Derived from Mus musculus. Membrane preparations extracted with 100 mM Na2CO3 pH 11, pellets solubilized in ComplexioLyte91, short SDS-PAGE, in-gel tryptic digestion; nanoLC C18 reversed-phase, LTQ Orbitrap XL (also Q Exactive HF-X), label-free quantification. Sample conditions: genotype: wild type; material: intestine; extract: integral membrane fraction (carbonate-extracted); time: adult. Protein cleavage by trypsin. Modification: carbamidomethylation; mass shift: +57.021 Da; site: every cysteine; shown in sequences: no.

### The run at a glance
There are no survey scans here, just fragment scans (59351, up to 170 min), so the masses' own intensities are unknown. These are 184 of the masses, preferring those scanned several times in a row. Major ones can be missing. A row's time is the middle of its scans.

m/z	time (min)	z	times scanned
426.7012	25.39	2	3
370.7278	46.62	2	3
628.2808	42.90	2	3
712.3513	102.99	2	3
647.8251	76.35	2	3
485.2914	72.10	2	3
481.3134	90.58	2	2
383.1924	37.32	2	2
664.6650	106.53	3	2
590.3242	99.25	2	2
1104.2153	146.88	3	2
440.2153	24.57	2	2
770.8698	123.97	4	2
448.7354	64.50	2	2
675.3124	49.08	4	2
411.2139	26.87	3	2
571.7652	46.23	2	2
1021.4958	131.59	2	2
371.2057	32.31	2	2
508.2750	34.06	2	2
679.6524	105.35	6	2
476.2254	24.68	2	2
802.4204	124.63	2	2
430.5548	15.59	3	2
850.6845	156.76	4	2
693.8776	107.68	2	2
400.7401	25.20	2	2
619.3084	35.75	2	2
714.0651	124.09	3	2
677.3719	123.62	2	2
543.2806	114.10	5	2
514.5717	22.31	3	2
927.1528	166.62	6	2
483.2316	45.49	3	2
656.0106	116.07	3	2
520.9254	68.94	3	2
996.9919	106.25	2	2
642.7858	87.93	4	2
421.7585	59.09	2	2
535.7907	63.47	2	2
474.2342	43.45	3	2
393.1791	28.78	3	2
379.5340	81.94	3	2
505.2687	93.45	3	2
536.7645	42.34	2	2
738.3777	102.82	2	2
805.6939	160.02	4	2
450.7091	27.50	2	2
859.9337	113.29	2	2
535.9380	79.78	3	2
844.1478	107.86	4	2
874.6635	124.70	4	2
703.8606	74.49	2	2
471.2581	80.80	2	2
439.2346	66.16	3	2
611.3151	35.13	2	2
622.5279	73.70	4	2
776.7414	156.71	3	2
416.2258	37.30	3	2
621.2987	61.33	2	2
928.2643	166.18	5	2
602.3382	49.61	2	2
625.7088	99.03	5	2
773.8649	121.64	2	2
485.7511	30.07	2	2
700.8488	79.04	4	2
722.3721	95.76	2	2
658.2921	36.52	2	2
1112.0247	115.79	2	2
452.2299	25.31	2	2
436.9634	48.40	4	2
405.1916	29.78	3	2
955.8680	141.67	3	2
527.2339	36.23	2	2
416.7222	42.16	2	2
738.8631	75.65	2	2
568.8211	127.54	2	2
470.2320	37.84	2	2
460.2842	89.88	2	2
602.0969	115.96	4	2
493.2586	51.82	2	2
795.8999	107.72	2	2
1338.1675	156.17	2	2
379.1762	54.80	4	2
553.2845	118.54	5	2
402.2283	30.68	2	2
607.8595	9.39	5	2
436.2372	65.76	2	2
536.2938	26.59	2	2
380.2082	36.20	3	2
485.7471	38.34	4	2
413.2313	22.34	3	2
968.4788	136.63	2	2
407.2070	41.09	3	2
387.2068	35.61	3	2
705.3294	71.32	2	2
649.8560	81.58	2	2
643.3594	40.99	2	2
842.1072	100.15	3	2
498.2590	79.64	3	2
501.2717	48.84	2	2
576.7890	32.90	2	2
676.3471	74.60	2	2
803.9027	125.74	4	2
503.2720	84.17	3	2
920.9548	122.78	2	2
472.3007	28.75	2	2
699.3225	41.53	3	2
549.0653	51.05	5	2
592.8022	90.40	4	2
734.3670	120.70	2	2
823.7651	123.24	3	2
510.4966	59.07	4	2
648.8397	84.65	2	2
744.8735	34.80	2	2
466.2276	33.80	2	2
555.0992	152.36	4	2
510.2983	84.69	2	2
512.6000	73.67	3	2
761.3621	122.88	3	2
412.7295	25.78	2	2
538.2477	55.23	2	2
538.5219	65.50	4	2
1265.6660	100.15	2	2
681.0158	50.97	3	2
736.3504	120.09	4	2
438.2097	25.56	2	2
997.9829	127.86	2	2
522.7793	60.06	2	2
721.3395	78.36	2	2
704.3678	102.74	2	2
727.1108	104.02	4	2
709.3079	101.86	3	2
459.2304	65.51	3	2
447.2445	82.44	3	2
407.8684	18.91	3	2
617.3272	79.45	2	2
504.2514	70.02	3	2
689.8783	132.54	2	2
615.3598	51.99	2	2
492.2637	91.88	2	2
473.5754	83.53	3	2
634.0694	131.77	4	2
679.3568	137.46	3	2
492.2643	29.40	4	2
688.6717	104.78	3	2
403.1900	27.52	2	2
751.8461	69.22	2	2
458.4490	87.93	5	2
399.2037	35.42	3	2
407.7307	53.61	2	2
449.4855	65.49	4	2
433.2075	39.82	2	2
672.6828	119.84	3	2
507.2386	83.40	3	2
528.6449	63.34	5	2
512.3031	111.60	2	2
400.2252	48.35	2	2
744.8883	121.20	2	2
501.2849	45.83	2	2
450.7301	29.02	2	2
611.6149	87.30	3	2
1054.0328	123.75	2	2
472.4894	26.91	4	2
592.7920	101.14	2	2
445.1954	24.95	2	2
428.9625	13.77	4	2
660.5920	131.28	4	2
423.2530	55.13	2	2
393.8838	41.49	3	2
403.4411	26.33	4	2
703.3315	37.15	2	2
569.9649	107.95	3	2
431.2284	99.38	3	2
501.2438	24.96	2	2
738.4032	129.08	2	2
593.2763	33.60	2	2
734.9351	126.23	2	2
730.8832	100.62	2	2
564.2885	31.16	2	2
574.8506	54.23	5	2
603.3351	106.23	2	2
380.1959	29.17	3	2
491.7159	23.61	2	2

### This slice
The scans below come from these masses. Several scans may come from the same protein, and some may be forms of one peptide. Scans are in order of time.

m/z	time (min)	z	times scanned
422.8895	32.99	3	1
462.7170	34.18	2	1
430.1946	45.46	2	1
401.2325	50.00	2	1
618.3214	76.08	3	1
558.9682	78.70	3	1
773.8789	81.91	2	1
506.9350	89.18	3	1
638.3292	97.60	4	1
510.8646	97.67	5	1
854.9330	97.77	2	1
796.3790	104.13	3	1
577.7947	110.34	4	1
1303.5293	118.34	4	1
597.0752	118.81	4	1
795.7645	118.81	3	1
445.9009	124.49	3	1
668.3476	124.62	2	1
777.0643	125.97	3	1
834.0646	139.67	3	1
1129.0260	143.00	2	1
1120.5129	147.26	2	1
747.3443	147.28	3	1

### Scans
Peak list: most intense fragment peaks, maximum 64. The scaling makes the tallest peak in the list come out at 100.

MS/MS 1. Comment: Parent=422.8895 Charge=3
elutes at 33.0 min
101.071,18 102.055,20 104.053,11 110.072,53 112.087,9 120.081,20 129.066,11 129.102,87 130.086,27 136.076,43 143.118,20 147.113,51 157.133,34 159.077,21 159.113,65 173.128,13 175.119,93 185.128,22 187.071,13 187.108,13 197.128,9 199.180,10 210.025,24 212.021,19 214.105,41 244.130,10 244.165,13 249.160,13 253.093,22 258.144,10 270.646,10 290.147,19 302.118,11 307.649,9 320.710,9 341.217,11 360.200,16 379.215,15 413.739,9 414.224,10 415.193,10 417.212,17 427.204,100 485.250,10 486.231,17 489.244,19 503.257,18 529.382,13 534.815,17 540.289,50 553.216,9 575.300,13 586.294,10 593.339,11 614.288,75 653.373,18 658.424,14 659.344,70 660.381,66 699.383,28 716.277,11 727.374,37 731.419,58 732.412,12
Identified fragments: 175.119 is y1 +R; 290.147 is y2 +D; 427.204 is y3 +H; 214.105 is y3++; 540.289 is y4 +I; 270.646 is y4++; 653.373 is y5 +L; 415.193 is b3 +ERE; 486.231 is b4 +A; 614.288 is b5 +Q; 307.649 is b5++; 727.374 is b6 +L; 102.055 is a1; 586.294 is a5; 699.383 is a6; 417.212 is precursor-NH3+++; 485.250 is internal REAQ; 101.071 is immonium Q; 110.072 is immonium H; 112.087 is immonium R-NH3
Proposed peptide: EREAQLIHDR
How sure: near certain, 99%
Not ruled out: none close
Source protein: Solute carrier family 12 member 7 (Slc12a7, Q9WVL3)

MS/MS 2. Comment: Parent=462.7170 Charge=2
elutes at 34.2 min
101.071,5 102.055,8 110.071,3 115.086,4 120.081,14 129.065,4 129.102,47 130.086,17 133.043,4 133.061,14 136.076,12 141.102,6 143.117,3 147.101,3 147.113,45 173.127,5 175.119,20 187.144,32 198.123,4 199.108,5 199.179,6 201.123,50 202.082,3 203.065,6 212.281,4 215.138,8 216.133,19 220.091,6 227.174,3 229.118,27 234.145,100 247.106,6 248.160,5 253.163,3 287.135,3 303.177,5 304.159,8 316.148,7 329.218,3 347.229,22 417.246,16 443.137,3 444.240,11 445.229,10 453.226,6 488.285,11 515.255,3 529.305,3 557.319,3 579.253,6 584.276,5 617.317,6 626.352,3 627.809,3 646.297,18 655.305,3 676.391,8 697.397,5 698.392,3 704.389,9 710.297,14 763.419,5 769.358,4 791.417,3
Identified fragments: 175.119 is y1 +R; 303.177 is y2 +Q; 579.253 is y4 +M[+15.9949]E; 710.297 is y5 +M; 215.138 is b2 +TL; 515.255 is y4-CH4SO; 646.297 is y5-CH4SO; 187.144 is a2; 101.071 is immonium Q; 102.055 is immonium E
Proposed peptide: TLMM[+15.9949]EQR
How sure: very likely, 90%
Not ruled out: none close
Source protein: Solute carrier family 12 member 7 (Slc12a7, Q9WVL3) (or a close relative)

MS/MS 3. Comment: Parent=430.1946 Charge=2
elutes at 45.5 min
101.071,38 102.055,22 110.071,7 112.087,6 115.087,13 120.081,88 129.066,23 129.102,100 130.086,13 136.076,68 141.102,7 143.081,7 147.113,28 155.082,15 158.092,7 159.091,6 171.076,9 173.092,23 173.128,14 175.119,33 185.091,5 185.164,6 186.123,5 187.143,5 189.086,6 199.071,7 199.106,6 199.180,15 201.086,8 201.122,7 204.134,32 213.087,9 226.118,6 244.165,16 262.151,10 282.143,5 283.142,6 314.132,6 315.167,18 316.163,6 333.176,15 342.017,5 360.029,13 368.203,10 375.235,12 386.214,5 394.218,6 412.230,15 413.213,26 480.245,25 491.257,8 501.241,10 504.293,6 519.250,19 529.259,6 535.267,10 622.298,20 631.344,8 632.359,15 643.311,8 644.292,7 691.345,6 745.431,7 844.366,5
Identified fragments: 147.113 is y1 +K; 204.134 is y2 +G; 333.176 is y3 +E; 480.245 is y4 +F; 643.311 is y5 +Y; 129.102 is y1-H2O; 130.086 is y1-NH3; 186.123 is y2-H2O; 315.167 is y3-H2O; 199.071 is b2-H2O; 102.055 is a1; 189.086 is a2; 120.081 is immonium F; 136.076 is immonium Y
Proposed peptide: ESYFEGK
How sure: near certain, 99%
Not ruled out: none close
Source protein: Solute carrier family 12 member 7 (Slc12a7, Q9WVL3)

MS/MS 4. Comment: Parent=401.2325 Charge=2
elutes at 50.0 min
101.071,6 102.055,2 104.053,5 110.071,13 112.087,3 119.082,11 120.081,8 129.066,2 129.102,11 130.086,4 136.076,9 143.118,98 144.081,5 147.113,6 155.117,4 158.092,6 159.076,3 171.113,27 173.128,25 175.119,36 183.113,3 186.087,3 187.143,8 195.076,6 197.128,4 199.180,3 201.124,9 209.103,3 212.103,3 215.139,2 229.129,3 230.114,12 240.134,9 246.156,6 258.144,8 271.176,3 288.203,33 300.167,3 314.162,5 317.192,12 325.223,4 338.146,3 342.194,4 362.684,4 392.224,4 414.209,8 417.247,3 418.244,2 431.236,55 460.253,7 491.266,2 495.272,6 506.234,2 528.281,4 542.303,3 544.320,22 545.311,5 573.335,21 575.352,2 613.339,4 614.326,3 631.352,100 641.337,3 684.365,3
Identified fragments: 175.119 is y1 +R; 246.156 is y2 +A; 317.192 is y3 +A; 431.236 is y4 +N; 544.320 is y5 +L; 631.352 is y6 +S; 171.113 is b2 +GL; 258.144 is b3 +S; 158.092 is y1-NH3; 229.129 is y2-NH3; 300.167 is y3-NH3; 414.209 is y4-NH3; 613.339 is y6-H2O; 614.326 is y6-NH3; 240.134 is b3-H2O; 143.118 is a2; 392.224 is precursor-H2O++; 173.128 is internal LS-CO; 183.113 is internal LS-H2O; 186.087 is internal NA; 201.124 is internal LS; 112.087 is immonium R-NH3
Proposed peptide: GLSLNAAR
How sure: near certain, 99%
Not ruled out: none close
Source protein: Solute carrier family 12 member 7 (Slc12a7, Q9WVL3)

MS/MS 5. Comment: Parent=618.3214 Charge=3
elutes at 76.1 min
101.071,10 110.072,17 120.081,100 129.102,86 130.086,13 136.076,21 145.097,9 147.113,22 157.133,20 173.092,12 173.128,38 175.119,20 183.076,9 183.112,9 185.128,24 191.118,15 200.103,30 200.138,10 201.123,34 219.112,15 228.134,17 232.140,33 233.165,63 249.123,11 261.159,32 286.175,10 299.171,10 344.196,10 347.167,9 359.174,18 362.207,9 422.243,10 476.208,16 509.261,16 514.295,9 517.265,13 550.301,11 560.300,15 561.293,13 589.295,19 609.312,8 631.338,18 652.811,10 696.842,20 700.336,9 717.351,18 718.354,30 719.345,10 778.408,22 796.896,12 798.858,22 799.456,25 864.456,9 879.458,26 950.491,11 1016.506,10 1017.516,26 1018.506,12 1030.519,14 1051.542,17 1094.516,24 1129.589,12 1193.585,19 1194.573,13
Identified fragments: 147.113 is y1 +K; 422.243 is y3 +M[+15.9949]K; 550.301 is y4 +Q; 864.456 is y7 +NSI; 1094.516 is y9 +DD; 1193.585 is y10 +V; 696.842 is y12++ +AQ; 796.896 is y14++ +TV; 261.159 is b2 +IF; 362.207 is b3 +T; 129.102 is y1-H2O; 130.086 is y1-NH3; 1030.519 is y9-CH4SO; 1129.589 is y10-CH4SO; 652.811 is y11-NH3++; 344.196 is b3-H2O; 514.295 is b5-H2O; 233.165 is a2; 299.171 is internal VAQ; 101.071 is immonium Q; 120.081 is immonium F
Proposed peptide: IFTVAQVDDNSIQM[+15.9949]KK
How sure: near certain, 99%
Not ruled out: none close
Source protein: Solute carrier family 12 member 7 (Slc12a7, Q9WVL3)
Apparently also in the isolation window: LATATFAGIENK [z=2] - 185.128 is b2; 286.175 is b3; 560.300 is y5; 631.338 is y6; 778.408 is y7; 879.458 is y8; 950.491 is y9; 1051.542 is y10

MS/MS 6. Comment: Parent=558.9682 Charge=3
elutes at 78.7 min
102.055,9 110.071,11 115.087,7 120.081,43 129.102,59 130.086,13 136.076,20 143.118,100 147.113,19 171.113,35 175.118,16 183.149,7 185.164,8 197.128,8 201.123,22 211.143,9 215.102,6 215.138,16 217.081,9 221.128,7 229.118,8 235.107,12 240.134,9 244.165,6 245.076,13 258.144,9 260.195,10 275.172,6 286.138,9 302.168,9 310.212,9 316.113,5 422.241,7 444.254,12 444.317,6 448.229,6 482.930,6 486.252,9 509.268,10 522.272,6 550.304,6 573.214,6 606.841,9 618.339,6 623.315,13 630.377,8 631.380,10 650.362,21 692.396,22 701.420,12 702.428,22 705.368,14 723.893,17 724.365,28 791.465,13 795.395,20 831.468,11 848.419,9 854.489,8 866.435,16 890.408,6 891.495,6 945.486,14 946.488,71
Identified fragments: 175.118 is y1 +R; 486.252 is y8++; 550.304 is y9++ +K; 606.841 is y10++ +L; 650.362 is y11++ +S; 723.893 is y12++ +F; 482.930 is y12+++; 229.118 is b2 +DL; 623.315 is b11++; 201.123 is a2; 120.081 is immonium F
Proposed peptide: DLFSLKPDQSNVRR
How sure: very likely, 95%
Not ruled out: none close
Source protein: Solute carrier family 12 member 7 (Slc12a7, Q9WVL3)
Apparently also in the isolation window: AVDEAADALLK [z=2] - 147.113 is y1; 171.113 is b2; 260.195 is y2; 286.138 is b3; 444.317 is y4; 630.377 is y6; 701.420 is y7; 945.486 is y9

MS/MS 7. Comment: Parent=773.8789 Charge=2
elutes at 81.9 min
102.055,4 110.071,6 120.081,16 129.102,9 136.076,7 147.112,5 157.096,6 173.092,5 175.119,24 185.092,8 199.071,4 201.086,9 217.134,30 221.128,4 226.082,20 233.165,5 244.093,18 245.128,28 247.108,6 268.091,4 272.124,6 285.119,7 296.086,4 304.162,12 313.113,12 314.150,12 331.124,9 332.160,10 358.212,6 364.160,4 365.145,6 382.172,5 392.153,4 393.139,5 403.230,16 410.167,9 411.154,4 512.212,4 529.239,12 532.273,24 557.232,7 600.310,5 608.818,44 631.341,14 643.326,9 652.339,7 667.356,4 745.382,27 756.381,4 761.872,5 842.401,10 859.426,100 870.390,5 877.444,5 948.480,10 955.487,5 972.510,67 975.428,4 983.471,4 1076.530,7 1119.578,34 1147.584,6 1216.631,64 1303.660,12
Identified fragments: 175.119 is y1 +R; 304.162 is y2 +E; 403.230 is y3 +V; 532.273 is y4 +E; 631.341 is y5 +V; 745.382 is y6 +N; 859.426 is y7 +N; 972.510 is y8 +I; 1119.578 is y9 +F; 1216.631 is y10 +P; 608.818 is y10++; 1303.660 is y11 +S; 652.339 is y11++; 244.093 is b2 +EN; 331.124 is b3 +S; 842.401 is y7-NH3; 955.487 is y8-NH3; 600.310 is y10-NH3++; 643.326 is y11-H2O++; 226.082 is b2-H2O; 313.113 is b3-H2O; 410.167 is b4-H2O; 411.154 is b4-NH3; 557.232 is b5-H2O; 102.055 is a1; 157.096 is internal SP-CO; 185.092 is internal SP; 217.134 is internal PF-CO; 245.128 is internal PF; 314.150 is internal SPF-H2O; 332.160 is internal SPF; 358.212 is internal PFI; 120.081 is immonium F
Proposed peptide: ENSPFINNVEVER
How sure: near certain, 99%
Not ruled out: none close
Source protein: Solute carrier family 12 member 7 (Slc12a7, Q9WVL3)

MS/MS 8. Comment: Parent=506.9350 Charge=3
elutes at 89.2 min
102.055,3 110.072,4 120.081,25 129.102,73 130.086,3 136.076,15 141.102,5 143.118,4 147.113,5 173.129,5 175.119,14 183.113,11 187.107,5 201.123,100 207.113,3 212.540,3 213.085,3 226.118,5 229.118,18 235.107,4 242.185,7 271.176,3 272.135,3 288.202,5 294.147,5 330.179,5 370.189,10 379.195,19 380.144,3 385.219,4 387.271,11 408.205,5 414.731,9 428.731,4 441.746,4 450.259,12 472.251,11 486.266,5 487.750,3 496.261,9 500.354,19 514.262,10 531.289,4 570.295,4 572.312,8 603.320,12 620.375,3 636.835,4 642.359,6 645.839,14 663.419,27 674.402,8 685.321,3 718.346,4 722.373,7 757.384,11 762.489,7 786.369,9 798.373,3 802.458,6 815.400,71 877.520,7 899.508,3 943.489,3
Relative to scan 6, the neutral mass is about 156.10 Da lighter. The peaks in common include scan 6's b2 and y1. Shifted by that mass, divided by the ion's charge: scan 6's y8++ to 408.205 (y7++ here), y9++ to 472.251 (y8++ here), y11++ to 572.312 (y10++ here), y12++ to 645.839 (y11++ here).
Identified fragments: 175.119 is y1 +R; 603.320 is y5; 718.346 is y6 +D; 815.400 is y7 +P; 408.205 is y7++; 943.489 is y8 +K; 472.251 is y8++; 572.312 is y10++ +SL; 645.839 is y11++ +F; 229.118 is b2 +DL; 798.373 is y7-NH3; 636.835 is y11-H2O++; 514.262 is b9-NH3++; 201.123 is a2; 207.113 is internal FS-CO; 213.085 is internal PD; 235.107 is internal FS; 242.185 is internal LK; 120.081 is immonium F
Proposed peptide: DLFSLKPDQSNVR
How sure: near certain, 99%
Not ruled out: none close
Source protein: Solute carrier family 12 member 7 (Slc12a7, Q9WVL3)
Apparently also in the isolation window: RDLEKDVYLVIR [z=3] - 272.135 is b2; 288.202 is y2; 385.219 is b3; 387.271 is y3; 500.354 is y4; 642.359 is b5; 663.419 is y5; 757.384 is b6; 762.489 is y6

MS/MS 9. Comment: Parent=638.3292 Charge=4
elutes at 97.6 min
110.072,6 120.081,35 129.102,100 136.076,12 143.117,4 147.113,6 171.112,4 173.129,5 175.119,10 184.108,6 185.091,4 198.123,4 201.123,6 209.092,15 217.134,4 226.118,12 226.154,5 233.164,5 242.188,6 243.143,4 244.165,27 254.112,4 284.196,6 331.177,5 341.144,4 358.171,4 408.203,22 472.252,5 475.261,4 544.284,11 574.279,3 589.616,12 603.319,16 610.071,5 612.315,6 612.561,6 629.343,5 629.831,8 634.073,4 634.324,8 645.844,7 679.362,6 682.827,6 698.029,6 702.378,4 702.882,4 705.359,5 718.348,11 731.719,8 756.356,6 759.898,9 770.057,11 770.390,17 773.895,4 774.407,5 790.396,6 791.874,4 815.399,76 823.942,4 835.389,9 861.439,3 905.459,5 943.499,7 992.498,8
Compared with scan 8, the neutral mass is about 1031.50 Da heavier. Recurring here: scan 8's y1, y5, y6, y7, y7++, y8, y8++ and y11++.
Identified fragments: 175.119 is y1 +R; 475.261 is y4 +SNV; 603.319 is y5 +Q; 718.348 is y6 +D; 815.399 is y7 +P; 408.203 is y7++; 943.499 is y8 +K; 472.252 is y8++; 645.844 is y11++ +FSL; 702.378 is y12++ +L; 759.898 is y13++ +D; 823.942 is y14++ +K; 698.029 is y19+++; 731.719 is y20+++ +T; 770.057 is y21+++ +D; 243.143 is b2 +NK; 358.171 is b3 +D; 574.279 is b11++; 226.118 is b2-NH3; 341.144 is b3-NH3; 634.073 is precursor-NH3++++; 173.129 is internal SL-CO; 185.091 is internal PS; 201.123 is internal SL; 226.154 is internal KP; 242.188 is internal LK; 120.081 is immonium F; 634.324 is precursor-NH3++++ M+1; 702.882 is y12++ M+1; 770.390 is y21+++ M+1
Proposed peptide: NKDTGPSGFKDLFSLKPDQSNVR
How sure: near certain, 99%
Not ruled out: none close
Source protein: Solute carrier family 12 member 7 (Slc12a7, Q9WVL3)

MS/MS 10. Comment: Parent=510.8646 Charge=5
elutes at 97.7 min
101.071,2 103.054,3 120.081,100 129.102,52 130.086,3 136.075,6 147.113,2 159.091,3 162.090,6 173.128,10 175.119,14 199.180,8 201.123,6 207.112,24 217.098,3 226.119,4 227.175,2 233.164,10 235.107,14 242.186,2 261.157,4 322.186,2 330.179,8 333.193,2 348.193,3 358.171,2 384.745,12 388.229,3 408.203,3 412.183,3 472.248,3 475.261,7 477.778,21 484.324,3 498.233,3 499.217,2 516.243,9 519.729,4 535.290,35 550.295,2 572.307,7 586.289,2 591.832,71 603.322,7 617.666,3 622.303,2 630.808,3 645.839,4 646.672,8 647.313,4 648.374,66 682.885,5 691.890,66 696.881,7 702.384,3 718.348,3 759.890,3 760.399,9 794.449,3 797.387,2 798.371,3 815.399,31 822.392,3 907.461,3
Same neutral mass as scan 9, in a different charge state and at about the same time. The peaks in common include scan 9's y5, y6, y7, y7++, y8++, y11++, y12++ and y13++.
Identified fragments: 175.119 is y1 +R; 388.229 is y3 +NV; 475.261 is y4 +S; 603.322 is y5 +Q; 718.348 is y6 +D; 815.399 is y7 +P; 408.203 is y7++; 472.248 is y8++ +K; 572.307 is y10++ +SL; 645.839 is y11++ +F; 702.384 is y12++ +L; 759.890 is y13++ +D; 617.666 is y16+++ +GFK; 646.672 is y17+++ +S; 358.171 is b3 +NKD; 516.243 is b5 +TG; 630.808 is b12++; 586.289 is y5-NH3; 797.387 is y7-H2O; 798.371 is y7-NH3; 226.119 is b2-NH3; 498.233 is b5-H2O; 499.217 is b5-NH3; 622.303 is b12-NH3++; 330.179 is a3; 333.193 is internal GFK; 348.193 is internal LFS; 101.071 is immonium Q; 120.081 is immonium F
Proposed peptide: NKDTGPSGFKDLFSLKPDQSNVR
How sure: near certain, 99%
Not ruled out: none close
Source protein: Solute carrier family 12 member 7 (Slc12a7, Q9WVL3)

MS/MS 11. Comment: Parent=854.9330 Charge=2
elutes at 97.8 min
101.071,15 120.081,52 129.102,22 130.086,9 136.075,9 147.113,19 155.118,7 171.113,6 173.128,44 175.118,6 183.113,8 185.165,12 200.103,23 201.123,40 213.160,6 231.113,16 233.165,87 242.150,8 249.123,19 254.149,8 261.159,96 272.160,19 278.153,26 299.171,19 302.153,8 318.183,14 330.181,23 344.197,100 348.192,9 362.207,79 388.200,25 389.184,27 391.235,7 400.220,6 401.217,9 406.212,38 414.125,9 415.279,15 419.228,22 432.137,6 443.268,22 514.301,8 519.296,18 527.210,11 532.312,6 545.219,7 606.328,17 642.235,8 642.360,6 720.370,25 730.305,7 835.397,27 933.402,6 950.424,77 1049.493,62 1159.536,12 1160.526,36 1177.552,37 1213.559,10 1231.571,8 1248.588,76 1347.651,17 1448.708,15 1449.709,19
Relative to scan 5, the neutral mass is about 144.09 Da lighter. Shared peaks include that scan's b2, b3 and y1. Shifted by that mass: that scan's y3 to 278.153 (y2 here), y4 to 406.212 (y3 here), y7 to 720.370 (y6 here), y9 to 950.424 (y8 here), y10 to 1049.493 (y9 here).
Identified fragments: 147.113 is y1 +K; 278.153 is y2 +M; 406.212 is y3 +Q; 519.296 is y4 +I; 606.328 is y5 +S; 720.370 is y6 +N; 835.397 is y7 +D; 950.424 is y8 +D; 1049.493 is y9 +V; 1177.552 is y10 +Q; 1248.588 is y11 +A; 1347.651 is y12 +V; 1448.708 is y13 +T; 261.159 is b2 +IF; 362.207 is b3 +T; 532.312 is b5 +VA; 129.102 is y1-H2O; 130.086 is y1-NH3; 388.200 is y3-H2O; 389.184 is y3-NH3; 933.402 is y8-NH3; 1159.536 is y10-H2O; 1160.526 is y10-NH3; 1231.571 is y11-NH3; 344.197 is b3-H2O; 443.268 is b4-H2O; 514.301 is b5-H2O; 642.360 is b6-H2O; 233.165 is a2; 171.113 is internal VA; 173.128 is internal TV-CO; 183.113 is internal TV-H2O; 200.103 is internal AQ; 201.123 is internal TV; 231.113 is internal FT-H2O; 242.150 is internal IQ; 249.123 is internal FT; 254.149 is internal TVA-H2O; 272.160 is internal TVA; 299.171 is internal VAQ; 330.181 is internal FTV-H2O; 348.192 is internal FTV; 400.220 is internal TVAQ; 419.228 is internal FTVA; 432.137 is internal DDNS; 101.071 is immonium Q; 120.081 is immonium F; 1449.709 is y13 M+1
Proposed peptide: IFTVAQVDDNSIQMK
How sure: near certain, 99%
Not ruled out: none close
Source protein: Solute carrier family 12 member 7 (Slc12a7, Q9WVL3)

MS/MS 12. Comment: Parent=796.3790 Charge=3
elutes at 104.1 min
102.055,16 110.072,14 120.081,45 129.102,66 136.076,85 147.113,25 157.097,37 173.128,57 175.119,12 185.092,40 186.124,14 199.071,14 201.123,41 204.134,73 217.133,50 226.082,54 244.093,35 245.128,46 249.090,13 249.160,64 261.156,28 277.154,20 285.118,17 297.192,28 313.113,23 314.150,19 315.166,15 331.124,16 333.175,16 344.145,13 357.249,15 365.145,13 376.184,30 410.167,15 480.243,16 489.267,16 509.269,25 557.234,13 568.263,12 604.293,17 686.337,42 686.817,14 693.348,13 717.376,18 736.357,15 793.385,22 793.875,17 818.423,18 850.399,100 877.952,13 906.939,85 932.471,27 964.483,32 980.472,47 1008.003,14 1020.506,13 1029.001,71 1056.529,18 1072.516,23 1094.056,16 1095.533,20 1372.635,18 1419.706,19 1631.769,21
Relative to scan 7, this peptide measures about 840.37 Da heavier. The peaks in common include scan 7's b2 and b3. Moved by the same mass, divided by the ion's charge: that scan's y10++ to 1029.001 (y17++ here), y11++ to 1072.516 (y18++ here).
Identified fragments: 147.113 is y1 +K; 204.134 is y2 +G; 333.175 is y3 +E; 480.243 is y4 +F; 686.817 is y11++; 736.357 is y12++ +V; 793.385 is y13++ +N; 850.399 is y14++ +N; 906.939 is y15++ +I; 980.472 is y16++ +F; 1029.001 is y17++ +P; 686.337 is y17+++; 1072.516 is y18++ +S; 244.093 is b2 +EN; 331.124 is b3 +S; 1372.635 is b12; 129.102 is y1-H2O; 186.124 is y2-H2O; 315.166 is y3-H2O; 226.082 is b2-H2O; 313.113 is b3-H2O; 410.167 is b4-H2O; 557.234 is b5-H2O; 102.055 is a1; 157.097 is internal SP-CO; 185.092 is internal SP; 217.133 is internal PF-CO; 245.128 is internal PF; 120.081 is immonium F; 136.076 is immonium Y
Proposed peptide: ENSPFINNVEVERESYFEGK
How sure: near certain, 99%
Not ruled out: none close
Source protein: Solute carrier family 12 member 7 (Slc12a7, Q9WVL3)

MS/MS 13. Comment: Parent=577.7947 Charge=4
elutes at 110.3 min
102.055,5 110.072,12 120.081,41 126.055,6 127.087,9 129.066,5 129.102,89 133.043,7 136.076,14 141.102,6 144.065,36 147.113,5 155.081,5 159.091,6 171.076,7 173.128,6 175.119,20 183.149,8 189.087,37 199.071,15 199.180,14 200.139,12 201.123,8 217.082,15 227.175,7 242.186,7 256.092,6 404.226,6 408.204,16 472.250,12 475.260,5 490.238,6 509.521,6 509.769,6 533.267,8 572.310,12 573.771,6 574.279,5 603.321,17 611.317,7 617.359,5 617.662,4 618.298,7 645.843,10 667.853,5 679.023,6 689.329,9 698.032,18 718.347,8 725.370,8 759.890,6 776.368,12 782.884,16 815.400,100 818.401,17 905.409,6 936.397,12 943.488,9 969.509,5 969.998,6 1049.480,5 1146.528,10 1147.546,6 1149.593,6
Against scan 10, this peptide measures about 242.14 Da lighter. Recurring here: that scan's y5, y6, y7, y7++, y8++, y10++, y11++ and y16+++.
Identified fragments: 175.119 is y1 +R; 475.260 is y4 +SNV; 603.321 is y5 +Q; 718.347 is y6 +D; 815.400 is y7 +P; 408.204 is y7++; 943.488 is y8 +K; 472.250 is y8++; 572.310 is y10++ +SL; 645.843 is y11++ +F; 617.662 is y16+++; 969.509 is y17++ +S; 679.023 is y18+++ +P; 509.521 is y18++++; 698.032 is y19+++ +G; 217.082 is b2 +DT; 199.071 is b2-H2O; 256.092 is b3-H2O; 1147.546 is b11-H2O; 574.279 is b11-H2O++; 189.087 is a2; 127.087 is internal GP-CO; 155.081 is internal GP; 173.128 is internal SL-CO; 201.123 is internal SL; 242.186 is internal LK; 120.081 is immonium F; 509.769 is y18++++ M+1
Proposed peptide: DTGPSGFKDLFSLKPDQSNVR
How sure: near certain, 99%
Not ruled out: none close
Source protein: Solute carrier family 12 member 7 (Slc12a7, Q9WVL3)

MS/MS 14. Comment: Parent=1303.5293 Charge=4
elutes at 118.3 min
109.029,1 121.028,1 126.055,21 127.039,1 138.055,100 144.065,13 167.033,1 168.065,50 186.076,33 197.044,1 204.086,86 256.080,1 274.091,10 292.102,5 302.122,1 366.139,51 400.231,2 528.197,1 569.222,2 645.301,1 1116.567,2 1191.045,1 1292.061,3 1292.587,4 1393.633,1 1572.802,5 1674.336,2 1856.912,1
Identified fragments: nothing assigned
Proposed peptide: unknown

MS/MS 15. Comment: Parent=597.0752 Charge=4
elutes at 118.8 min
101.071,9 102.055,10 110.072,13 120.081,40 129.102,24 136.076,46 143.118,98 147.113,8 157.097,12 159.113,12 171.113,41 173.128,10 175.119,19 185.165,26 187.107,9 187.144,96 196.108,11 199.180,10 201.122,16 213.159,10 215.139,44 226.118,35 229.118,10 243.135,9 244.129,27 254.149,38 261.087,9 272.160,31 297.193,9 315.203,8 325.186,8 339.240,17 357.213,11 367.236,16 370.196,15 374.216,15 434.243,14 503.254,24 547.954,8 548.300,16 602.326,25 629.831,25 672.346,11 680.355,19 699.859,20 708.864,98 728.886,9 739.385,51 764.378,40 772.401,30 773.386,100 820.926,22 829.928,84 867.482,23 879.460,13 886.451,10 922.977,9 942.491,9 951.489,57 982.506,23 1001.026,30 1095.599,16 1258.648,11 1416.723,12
Identified fragments: 175.119 is y1 +R; 374.216 is y3 +AQ; 503.254 is y4 +E; 602.326 is y5 +V; 739.385 is y6 +H; 370.196 is y6++; 867.482 is y7 +K; 434.243 is y7++; 982.506 is y8 +D; 1095.599 is y9 +L; 548.300 is y9++; 1258.648 is y10 +Y; 629.831 is y10++; 680.355 is y11++ +T; 1416.723 is y12 +G; 708.864 is y12++; 773.386 is y13++ +E; 829.928 is y14++ +L; 879.460 is y15++ +V; 922.977 is y16++ +S; 951.489 is y17++ +G; 1001.026 is y18++ +V; 171.113 is b2 +GL; 272.160 is b3 +T; 699.859 is y12-H2O++; 764.378 is y13-H2O++; 820.926 is y14-H2O++; 942.491 is y17-H2O++; 254.149 is b3-H2O; 367.236 is b4-H2O; 143.118 is a2; 129.102 is internal VG-CO; 157.097 is internal VG; 159.113 is internal SV-CO; 185.165 is internal IV-CO; 187.107 is internal SV; 187.144 is internal LT-CO; 201.122 is internal LD-CO; 213.159 is internal IV; 215.139 is internal LT; 229.118 is internal LD; 243.135 is internal LE; 244.129 is internal DK; 357.213 is internal LDK; 101.071 is immonium Q; 102.055 is immonium E; 110.072 is immonium H; 136.076 is immonium Y
Proposed peptide: GLTIVGSVLEGTYLDKHVEAQR
How sure: near certain, 99%
Not ruled out: none close
Source protein: Solute carrier family 12 member 7 (Slc12a7, Q9WVL3)

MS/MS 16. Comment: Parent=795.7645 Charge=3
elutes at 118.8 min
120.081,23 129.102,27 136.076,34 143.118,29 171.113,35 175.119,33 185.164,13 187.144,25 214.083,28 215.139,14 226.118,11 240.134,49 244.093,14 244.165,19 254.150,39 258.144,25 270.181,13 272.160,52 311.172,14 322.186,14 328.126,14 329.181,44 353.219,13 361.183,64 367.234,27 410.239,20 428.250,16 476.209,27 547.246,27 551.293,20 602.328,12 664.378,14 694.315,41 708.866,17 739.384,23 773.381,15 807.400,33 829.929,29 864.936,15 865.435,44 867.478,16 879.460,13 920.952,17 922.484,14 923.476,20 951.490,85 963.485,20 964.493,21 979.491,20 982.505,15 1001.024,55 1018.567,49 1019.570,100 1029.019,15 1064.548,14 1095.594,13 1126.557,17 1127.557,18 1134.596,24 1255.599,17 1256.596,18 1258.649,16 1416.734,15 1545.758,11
The same neutral mass as scan 15, in a different charge state and at about the same time. Recurring here: scan 15's y10, y12, y12++, y13++, y14++, y15++, y17++ and y18++.
Identified fragments: 175.119 is y1 +R; 602.328 is y5; 739.384 is y6 +H; 867.478 is y7 +K; 982.505 is y8 +D; 1095.594 is y9 +L; 1258.649 is y10 +Y; 1416.734 is y12 +GT; 708.866 is y12++; 1545.758 is y13 +E; 773.381 is y13++; 829.929 is y14++ +L; 879.460 is y15++ +V; 951.490 is y17++ +GS; 1001.024 is y18++ +V; 171.113 is b2 +GL; 272.160 is b3 +T; 964.493 is y8-H2O; 254.150 is b3-H2O; 367.234 is b4-H2O; 143.118 is a2; 244.165 is a3; 270.181 is internal IVG; 136.076 is immonium Y
Proposed peptide: GLTIVGSVLEGTYLDKHVEAQR
How sure: near certain, 99%
Not ruled out: none close
Source protein: Solute carrier family 12 member 7 (Slc12a7, Q9WVL3)

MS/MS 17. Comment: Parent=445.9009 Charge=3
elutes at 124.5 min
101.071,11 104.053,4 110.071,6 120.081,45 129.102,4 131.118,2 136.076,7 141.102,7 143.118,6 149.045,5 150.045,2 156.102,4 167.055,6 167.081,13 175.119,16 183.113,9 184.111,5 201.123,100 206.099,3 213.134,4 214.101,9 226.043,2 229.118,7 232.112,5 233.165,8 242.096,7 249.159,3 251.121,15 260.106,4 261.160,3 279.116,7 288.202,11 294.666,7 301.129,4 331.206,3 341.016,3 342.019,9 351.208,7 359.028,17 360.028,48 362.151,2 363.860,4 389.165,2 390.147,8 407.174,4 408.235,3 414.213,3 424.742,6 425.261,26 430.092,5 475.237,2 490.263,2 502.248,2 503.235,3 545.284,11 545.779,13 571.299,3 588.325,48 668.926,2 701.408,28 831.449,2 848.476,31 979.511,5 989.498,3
Identified fragments: 175.119 is y1 +R; 288.202 is y2 +L; 425.261 is y3 +H; 213.134 is y3++; 588.325 is y4 +Y; 294.666 is y4++; 701.408 is y5 +L; 351.208 is y5++; 848.476 is y6 +F; 424.742 is y6++; 979.511 is y7 +M; 490.263 is y7++; 229.118 is b2 +DL; 408.235 is y3-NH3; 571.299 is y4-NH3; 831.449 is y6-NH3; 545.779 is y8-NH3++; 201.123 is a2; 232.112 is internal QM-CO; 233.165 is internal FL-CO; 251.121 is internal MF-CO; 260.106 is internal QM; 261.160 is internal FL; 279.116 is internal MF; 301.129 is internal YH; 407.174 is internal QMF; 414.213 is internal LYH; 101.071 is immonium Q; 104.053 is immonium M; 110.071 is immonium H; 120.081 is immonium F; 136.076 is immonium Y
Proposed peptide: DLQMFLYHLR
How sure: near certain, 99%
Not ruled out: none close
Source protein: Solute carrier family 12 member 7 (Slc12a7, Q9WVL3)

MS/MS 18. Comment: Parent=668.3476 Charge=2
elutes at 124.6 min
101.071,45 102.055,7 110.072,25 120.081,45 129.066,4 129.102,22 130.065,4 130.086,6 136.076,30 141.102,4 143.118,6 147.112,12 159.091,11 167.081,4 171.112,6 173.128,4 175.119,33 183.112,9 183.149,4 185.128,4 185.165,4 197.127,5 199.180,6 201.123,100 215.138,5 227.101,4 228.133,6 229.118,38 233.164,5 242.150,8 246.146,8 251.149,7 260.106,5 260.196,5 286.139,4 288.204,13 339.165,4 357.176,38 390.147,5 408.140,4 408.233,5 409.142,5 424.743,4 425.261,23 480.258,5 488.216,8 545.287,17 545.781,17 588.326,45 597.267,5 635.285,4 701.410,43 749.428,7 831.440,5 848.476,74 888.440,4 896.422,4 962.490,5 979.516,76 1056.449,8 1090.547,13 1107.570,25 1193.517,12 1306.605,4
Same neutral mass as scan 17, in a different charge state and at about the same time. The peaks in common include that scan's y1, y2, y3, y4, y5, y6, y6++ and y7.
Identified fragments: 175.119 is y1 +R; 288.204 is y2 +L; 425.261 is y3 +H; 588.326 is y4 +Y; 701.410 is y5 +L; 848.476 is y6 +F; 424.743 is y6++; 979.516 is y7 +M; 1107.570 is y8 +Q; 229.118 is b2 +DL; 357.176 is b3 +Q; 488.216 is b4 +M; 635.285 is b5 +F; 408.233 is y3-NH3; 962.490 is y7-NH3; 1090.547 is y8-NH3; 545.781 is y8-NH3++; 339.165 is b3-H2O; 201.123 is a2; 242.150 is internal LQ; 251.149 is internal HL; 260.106 is internal QM; 101.071 is immonium Q; 110.072 is immonium H; 120.081 is immonium F; 136.076 is immonium Y
Proposed peptide: DLQMFLYHLR
How sure: near certain, 99%
Not ruled out: none close
Source protein: Solute carrier family 12 member 7 (Slc12a7, Q9WVL3)

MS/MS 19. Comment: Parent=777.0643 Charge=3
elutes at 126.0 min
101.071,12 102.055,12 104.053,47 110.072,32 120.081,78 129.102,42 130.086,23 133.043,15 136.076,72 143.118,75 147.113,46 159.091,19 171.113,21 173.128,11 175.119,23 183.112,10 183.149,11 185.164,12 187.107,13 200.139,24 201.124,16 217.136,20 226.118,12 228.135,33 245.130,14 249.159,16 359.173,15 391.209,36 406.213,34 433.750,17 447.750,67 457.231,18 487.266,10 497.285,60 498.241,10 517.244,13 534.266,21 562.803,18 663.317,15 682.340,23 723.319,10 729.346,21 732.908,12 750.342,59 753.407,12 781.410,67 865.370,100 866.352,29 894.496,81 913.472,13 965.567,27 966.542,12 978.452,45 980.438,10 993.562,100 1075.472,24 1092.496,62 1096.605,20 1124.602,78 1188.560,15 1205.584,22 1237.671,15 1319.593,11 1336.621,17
Identified fragments: 147.113 is y1 +K; 406.213 is y3 +CV; 534.266 is y4 +Q; 663.317 is y5 +E; 750.342 is y6 +S; 865.370 is y7 +D; 978.452 is y8 +L; 1092.496 is y9 +N; 1205.584 is y10 +L; 1336.621 is y11 +M; 457.231 is b3 +NWR; 682.340 is b5 +PQ; 781.410 is b6 +V; 391.209 is b6++; 894.496 is b7 +L; 447.750 is b7++; 993.562 is b8 +V; 497.285 is b8++; 1124.602 is b9 +M; 562.803 is b9++; 1237.671 is b10 +L; 732.908 is b12++ +NL; 129.102 is y1-H2O; 130.086 is y1-NH3; 517.244 is y4-NH3; 1075.472 is y9-NH3; 1188.560 is y10-NH3; 1319.593 is y11-NH3; 965.567 is a8; 1096.605 is a9; 200.139 is internal QV-CO; 217.136 is internal ML-CO; 226.118 is internal PQ; 228.135 is internal QV; 245.130 is internal ML; 359.173 is internal MLN; 101.071 is immonium Q; 102.055 is immonium E; 104.053 is immonium M; 133.043 is immonium C(cam); 159.091 is immonium W
Proposed peptide: NWRPQVLVMLNLDSEQCVK
How sure: near certain, 99%
Not ruled out: none close
Source protein: Solute carrier family 12 member 7 (Slc12a7, Q9WVL3)

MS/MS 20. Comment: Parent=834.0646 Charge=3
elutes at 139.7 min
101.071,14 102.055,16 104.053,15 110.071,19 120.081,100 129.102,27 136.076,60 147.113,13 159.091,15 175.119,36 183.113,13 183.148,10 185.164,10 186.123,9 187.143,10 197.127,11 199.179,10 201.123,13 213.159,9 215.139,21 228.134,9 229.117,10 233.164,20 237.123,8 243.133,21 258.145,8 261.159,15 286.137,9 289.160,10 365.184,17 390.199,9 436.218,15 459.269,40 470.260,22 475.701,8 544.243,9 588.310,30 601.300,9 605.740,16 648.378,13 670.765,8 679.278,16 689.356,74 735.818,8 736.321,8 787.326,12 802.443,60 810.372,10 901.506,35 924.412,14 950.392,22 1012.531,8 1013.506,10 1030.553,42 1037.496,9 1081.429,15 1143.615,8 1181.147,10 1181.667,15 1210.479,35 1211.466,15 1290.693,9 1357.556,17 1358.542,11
Identified fragments: 175.119 is y1 +R; 289.160 is y2 +N; 459.269 is y4 +GL; 588.310 is y5 +E; 689.356 is y6 +T; 802.443 is y7 +L; 901.506 is y8 +V; 1030.553 is y9 +E; 1143.615 is y10 +L; 1290.693 is y11 +F; 544.243 is b5; 787.326 is b7 +EN; 950.392 is b8 +Y; 475.701 is b8++; 1081.429 is b9 +M; 1210.479 is b10 +E; 605.740 is b10++; 1357.556 is b11 +F; 679.278 is b11++; 735.818 is b12++ +L; 1012.531 is y9-H2O; 1013.506 is y9-NH3; 670.765 is b11-NH3++; 185.164 is internal VL-CO; 187.143 is internal LT-CO; 197.127 is internal LT-H2O; 201.123 is internal EV-CO; 213.159 is internal VL; 215.139 is internal LT; 228.134 is internal LN; 229.117 is internal EV; 233.164 is internal FL-CO; 243.133 is internal LE; 261.159 is internal FL; 390.199 is internal EFL; 101.071 is immonium Q; 102.055 is immonium E; 104.053 is immonium M; 120.081 is immonium F; 136.076 is immonium Y; 736.321 is b12++ M+1
Proposed peptide: SRQGDENYMEFLEVLTEGLNR
How sure: near certain, 99%
Not ruled out: none close
Source protein: Solute carrier family 12 member 7 (Slc12a7, Q9WVL3)

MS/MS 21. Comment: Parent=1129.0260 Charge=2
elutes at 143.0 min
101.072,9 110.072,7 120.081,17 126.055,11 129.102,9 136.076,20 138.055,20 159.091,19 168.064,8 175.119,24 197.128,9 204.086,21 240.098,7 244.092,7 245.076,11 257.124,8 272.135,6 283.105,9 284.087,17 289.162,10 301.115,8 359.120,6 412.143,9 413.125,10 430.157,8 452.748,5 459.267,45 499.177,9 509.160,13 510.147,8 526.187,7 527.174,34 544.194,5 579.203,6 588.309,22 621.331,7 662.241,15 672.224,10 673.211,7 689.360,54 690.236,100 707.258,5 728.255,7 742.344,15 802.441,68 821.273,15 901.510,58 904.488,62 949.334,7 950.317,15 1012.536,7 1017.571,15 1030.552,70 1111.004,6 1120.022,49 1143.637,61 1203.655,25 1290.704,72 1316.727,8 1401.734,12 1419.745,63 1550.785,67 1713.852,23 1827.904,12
Against scan 20, the neutral mass is about 243.13 Da lighter. The peaks in common include scan 20's y4, y5, y6, y7, y8, y9, y10 and y11. Shifted by that mass: scan 20's b5 to 301.115 (b3 here), b7 to 544.194 (b5 here), b8 to 707.258 (b6 here).
Identified fragments: 175.119 is y1 +R; 289.162 is y2 +N; 459.267 is y4 +GL; 588.309 is y5 +E; 689.360 is y6 +T; 802.441 is y7 +L; 901.510 is y8 +V; 1030.552 is y9 +E; 1143.637 is y10 +L; 1290.704 is y11 +F; 1419.745 is y12 +E; 1550.785 is y13 +M; 1713.852 is y14 +Y; 1827.904 is y15 +N; 301.115 is b3 +QGD; 430.157 is b4 +E; 544.194 is b5 +N; 707.258 is b6 +Y; 272.135 is y2-NH3; 1012.536 is y9-H2O; 1401.734 is y12-H2O; 283.105 is b3-H2O; 284.087 is b3-NH3; 412.143 is b4-H2O; 526.187 is b5-H2O; 527.174 is b5-NH3; 690.236 is b6-NH3; 821.273 is b7-NH3; 949.334 is b8-H2O; 950.317 is b8-NH3; 101.072 is a1; 1120.022 is precursor-H2O++; 244.092 is internal EN; 245.076 is internal DE; 359.120 is internal DEN; 120.081 is immonium F; 136.076 is immonium Y
Proposed peptide: QGDENYMEFLEVLTEGLNR
How sure: near certain, 99%
Not ruled out: none close
Source protein: Solute carrier family 12 member 7 (Slc12a7, Q9WVL3)

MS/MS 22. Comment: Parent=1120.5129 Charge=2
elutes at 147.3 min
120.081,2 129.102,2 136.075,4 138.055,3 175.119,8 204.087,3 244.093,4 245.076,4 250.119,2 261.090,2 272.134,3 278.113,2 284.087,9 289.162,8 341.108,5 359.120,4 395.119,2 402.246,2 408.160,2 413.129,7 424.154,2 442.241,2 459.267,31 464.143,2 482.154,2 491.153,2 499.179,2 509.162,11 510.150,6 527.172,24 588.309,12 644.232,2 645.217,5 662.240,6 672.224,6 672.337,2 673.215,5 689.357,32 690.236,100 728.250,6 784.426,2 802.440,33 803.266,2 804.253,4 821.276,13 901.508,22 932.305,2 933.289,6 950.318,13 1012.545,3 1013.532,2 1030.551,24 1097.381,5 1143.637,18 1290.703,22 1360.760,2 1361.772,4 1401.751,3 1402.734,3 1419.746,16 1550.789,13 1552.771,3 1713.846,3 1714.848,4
Compared with scan 21, this peptide measures about 17.03 Da lighter. Recurring here: that scan's y7, y8, y9, y10, y11, y12, y13 and y14. Shifted by that mass: that scan's b3 to 284.087, b4 to 413.129, b5 to 527.172, b6 to 690.236.
Identified fragments: 175.119 is y1 +R; 289.162 is y2 +N; 402.246 is y3 +L; 459.267 is y4 +G; 588.309 is y5 +E; 689.357 is y6 +T; 802.440 is y7 +L; 901.508 is y8 +V; 1030.551 is y9 +E; 1143.637 is y10 +L; 1290.703 is y11 +F; 1419.746 is y12 +E; 1550.789 is y13 +M; 1713.846 is y14 +Y; 284.087 is b3 +[-17.0265]-QGD; 413.129 is b4 +E; 527.172 is b5 +N; 690.236 is b6 +Y; 821.276 is b7 +M; 950.318 is b8 +E; 1097.381 is b9 +F; 272.134 is y2-NH3; 442.241 is y4-NH3; 784.426 is y7-H2O; 1012.545 is y9-H2O; 1013.532 is y9-NH3; 395.119 is b4-H2O; 509.162 is b5-H2O; 510.150 is b5-NH3; 672.224 is b6-H2O; 673.215 is b6-NH3; 803.266 is b7-H2O; 804.253 is b7-NH3; 932.305 is b8-H2O; 933.289 is b8-NH3; 499.179 is a5; 662.240 is a6; 244.093 is internal EN; 245.076 is internal DE; 250.119 is internal NY-CO; 261.090 is internal ME; 278.113 is internal NY; 341.108 is internal DEN-H2O; 359.120 is internal DEN; 408.160 is internal MEF; 424.154 is internal YME; 120.081 is immonium F; 136.075 is immonium Y; 1714.848 is y14 M+1
Proposed peptide: [-17.0265]-QGDENYMEFLEVLTEGLNR
How sure: near certain, 99%
Not ruled out: none close
Source protein: Solute carrier family 12 member 7 (Slc12a7, Q9WVL3)

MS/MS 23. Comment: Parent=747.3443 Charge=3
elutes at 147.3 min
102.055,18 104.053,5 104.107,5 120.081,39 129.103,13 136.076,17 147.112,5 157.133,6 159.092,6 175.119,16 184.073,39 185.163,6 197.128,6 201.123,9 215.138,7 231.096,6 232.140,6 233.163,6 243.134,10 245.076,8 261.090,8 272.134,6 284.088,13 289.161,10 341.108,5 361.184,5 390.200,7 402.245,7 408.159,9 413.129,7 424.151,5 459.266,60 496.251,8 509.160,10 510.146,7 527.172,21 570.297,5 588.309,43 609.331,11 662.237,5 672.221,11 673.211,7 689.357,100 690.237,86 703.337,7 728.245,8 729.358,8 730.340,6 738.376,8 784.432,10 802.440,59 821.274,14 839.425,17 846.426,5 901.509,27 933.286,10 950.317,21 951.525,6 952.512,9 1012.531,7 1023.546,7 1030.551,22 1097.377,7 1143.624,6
The same neutral mass as scan 22, in a different charge state and at about the same time. The peaks in common include that scan's y3, y4, y5, y6, y7, y8, y9 and y10.
Identified fragments: 175.119 is y1 +R; 289.161 is y2 +N; 402.245 is y3 +L; 459.266 is y4 +G; 588.309 is y5 +E; 689.357 is y6 +T; 802.440 is y7 +L; 901.509 is y8 +V; 1030.551 is y9 +E; 1143.624 is y10 +L; 284.088 is b3 +[-17.0265]-QGD; 413.129 is b4 +E; 527.172 is b5 +N; 690.237 is b6 +Y; 821.274 is b7 +M; 950.317 is b8 +E; 1097.377 is b9 +F; 272.134 is y2-NH3; 570.297 is y5-H2O; 784.432 is y7-H2O; 1012.531 is y9-H2O; 509.160 is b5-H2O; 510.146 is b5-NH3; 672.221 is b6-H2O; 673.211 is b6-NH3; 933.286 is b8-NH3; 662.237 is a6; 197.128 is internal LT-H2O; 215.138 is internal LT; 231.096 is internal TE; 243.134 is internal LE; 245.076 is internal DE; 261.090 is internal ME; 390.200 is internal EFL; 408.159 is internal MEF; 424.151 is internal YME; 102.055 is immonium E; 104.053 is immonium M; 120.081 is immonium F; 136.076 is immonium Y
Proposed peptide: [-17.0265]-QGDENYMEFLEVLTEGLNR
How sure: near certain, 99%
Not ruled out: none close
Source protein: Solute carrier family 12 member 7 (Slc12a7, Q9WVL3)

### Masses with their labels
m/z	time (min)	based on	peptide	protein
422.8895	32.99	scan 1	EREAQLIHDR	Slc12a7
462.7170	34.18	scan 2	TLMM[+15.9949]EQR	Slc12a7 (or a close relative)
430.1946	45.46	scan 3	ESYFEGK	Slc12a7
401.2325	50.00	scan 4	GLSLNAAR	Slc12a7
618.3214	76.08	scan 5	IFTVAQVDDNSIQM[+15.9949]KK	Slc12a7
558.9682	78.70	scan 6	DLFSLKPDQSNVRR	Slc12a7
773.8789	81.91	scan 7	ENSPFINNVEVER	Slc12a7
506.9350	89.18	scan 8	DLFSLKPDQSNVR	Slc12a7
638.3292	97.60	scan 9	NKDTGPSGFKDLFSLKPDQSNVR	Slc12a7
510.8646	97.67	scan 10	NKDTGPSGFKDLFSLKPDQSNVR	Slc12a7
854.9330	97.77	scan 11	IFTVAQVDDNSIQMK	Slc12a7
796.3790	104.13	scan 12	ENSPFINNVEVERESYFEGK	Slc12a7
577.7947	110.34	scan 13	DTGPSGFKDLFSLKPDQSNVR	Slc12a7
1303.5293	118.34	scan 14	no label	-
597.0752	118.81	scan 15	GLTIVGSVLEGTYLDKHVEAQR	Slc12a7
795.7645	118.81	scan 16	GLTIVGSVLEGTYLDKHVEAQR	Slc12a7
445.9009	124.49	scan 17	DLQMFLYHLR	Slc12a7
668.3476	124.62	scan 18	DLQMFLYHLR	Slc12a7
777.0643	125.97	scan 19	NWRPQVLVMLNLDSEQCVK	Slc12a7
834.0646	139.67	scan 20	SRQGDENYMEFLEVLTEGLNR	Slc12a7
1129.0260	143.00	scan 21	QGDENYMEFLEVLTEGLNR	Slc12a7
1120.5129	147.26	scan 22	[-17.0265]-QGDENYMEFLEVLTEGLNR	Slc12a7
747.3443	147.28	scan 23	[-17.0265]-QGDENYMEFLEVLTEGLNR	Slc12a7

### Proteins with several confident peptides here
- Scans 1, 2, 3, 4, 5, 6, 7, 8, 9, 10, 11, 12, 13, 15, 16, 17, 18, 19, 20, 21, 22 and 23: 17 peptides of Solute carrier family 12 member 7 (Slc12a7, Q9WVL3). These scans cover residues 48-67, 667-674, 689-707, 723-744, 878-903, 926-932, 947-956, 993-1016 and 1047-1067 of its 1083 residues. 1 of the peptides could also come from a close relative.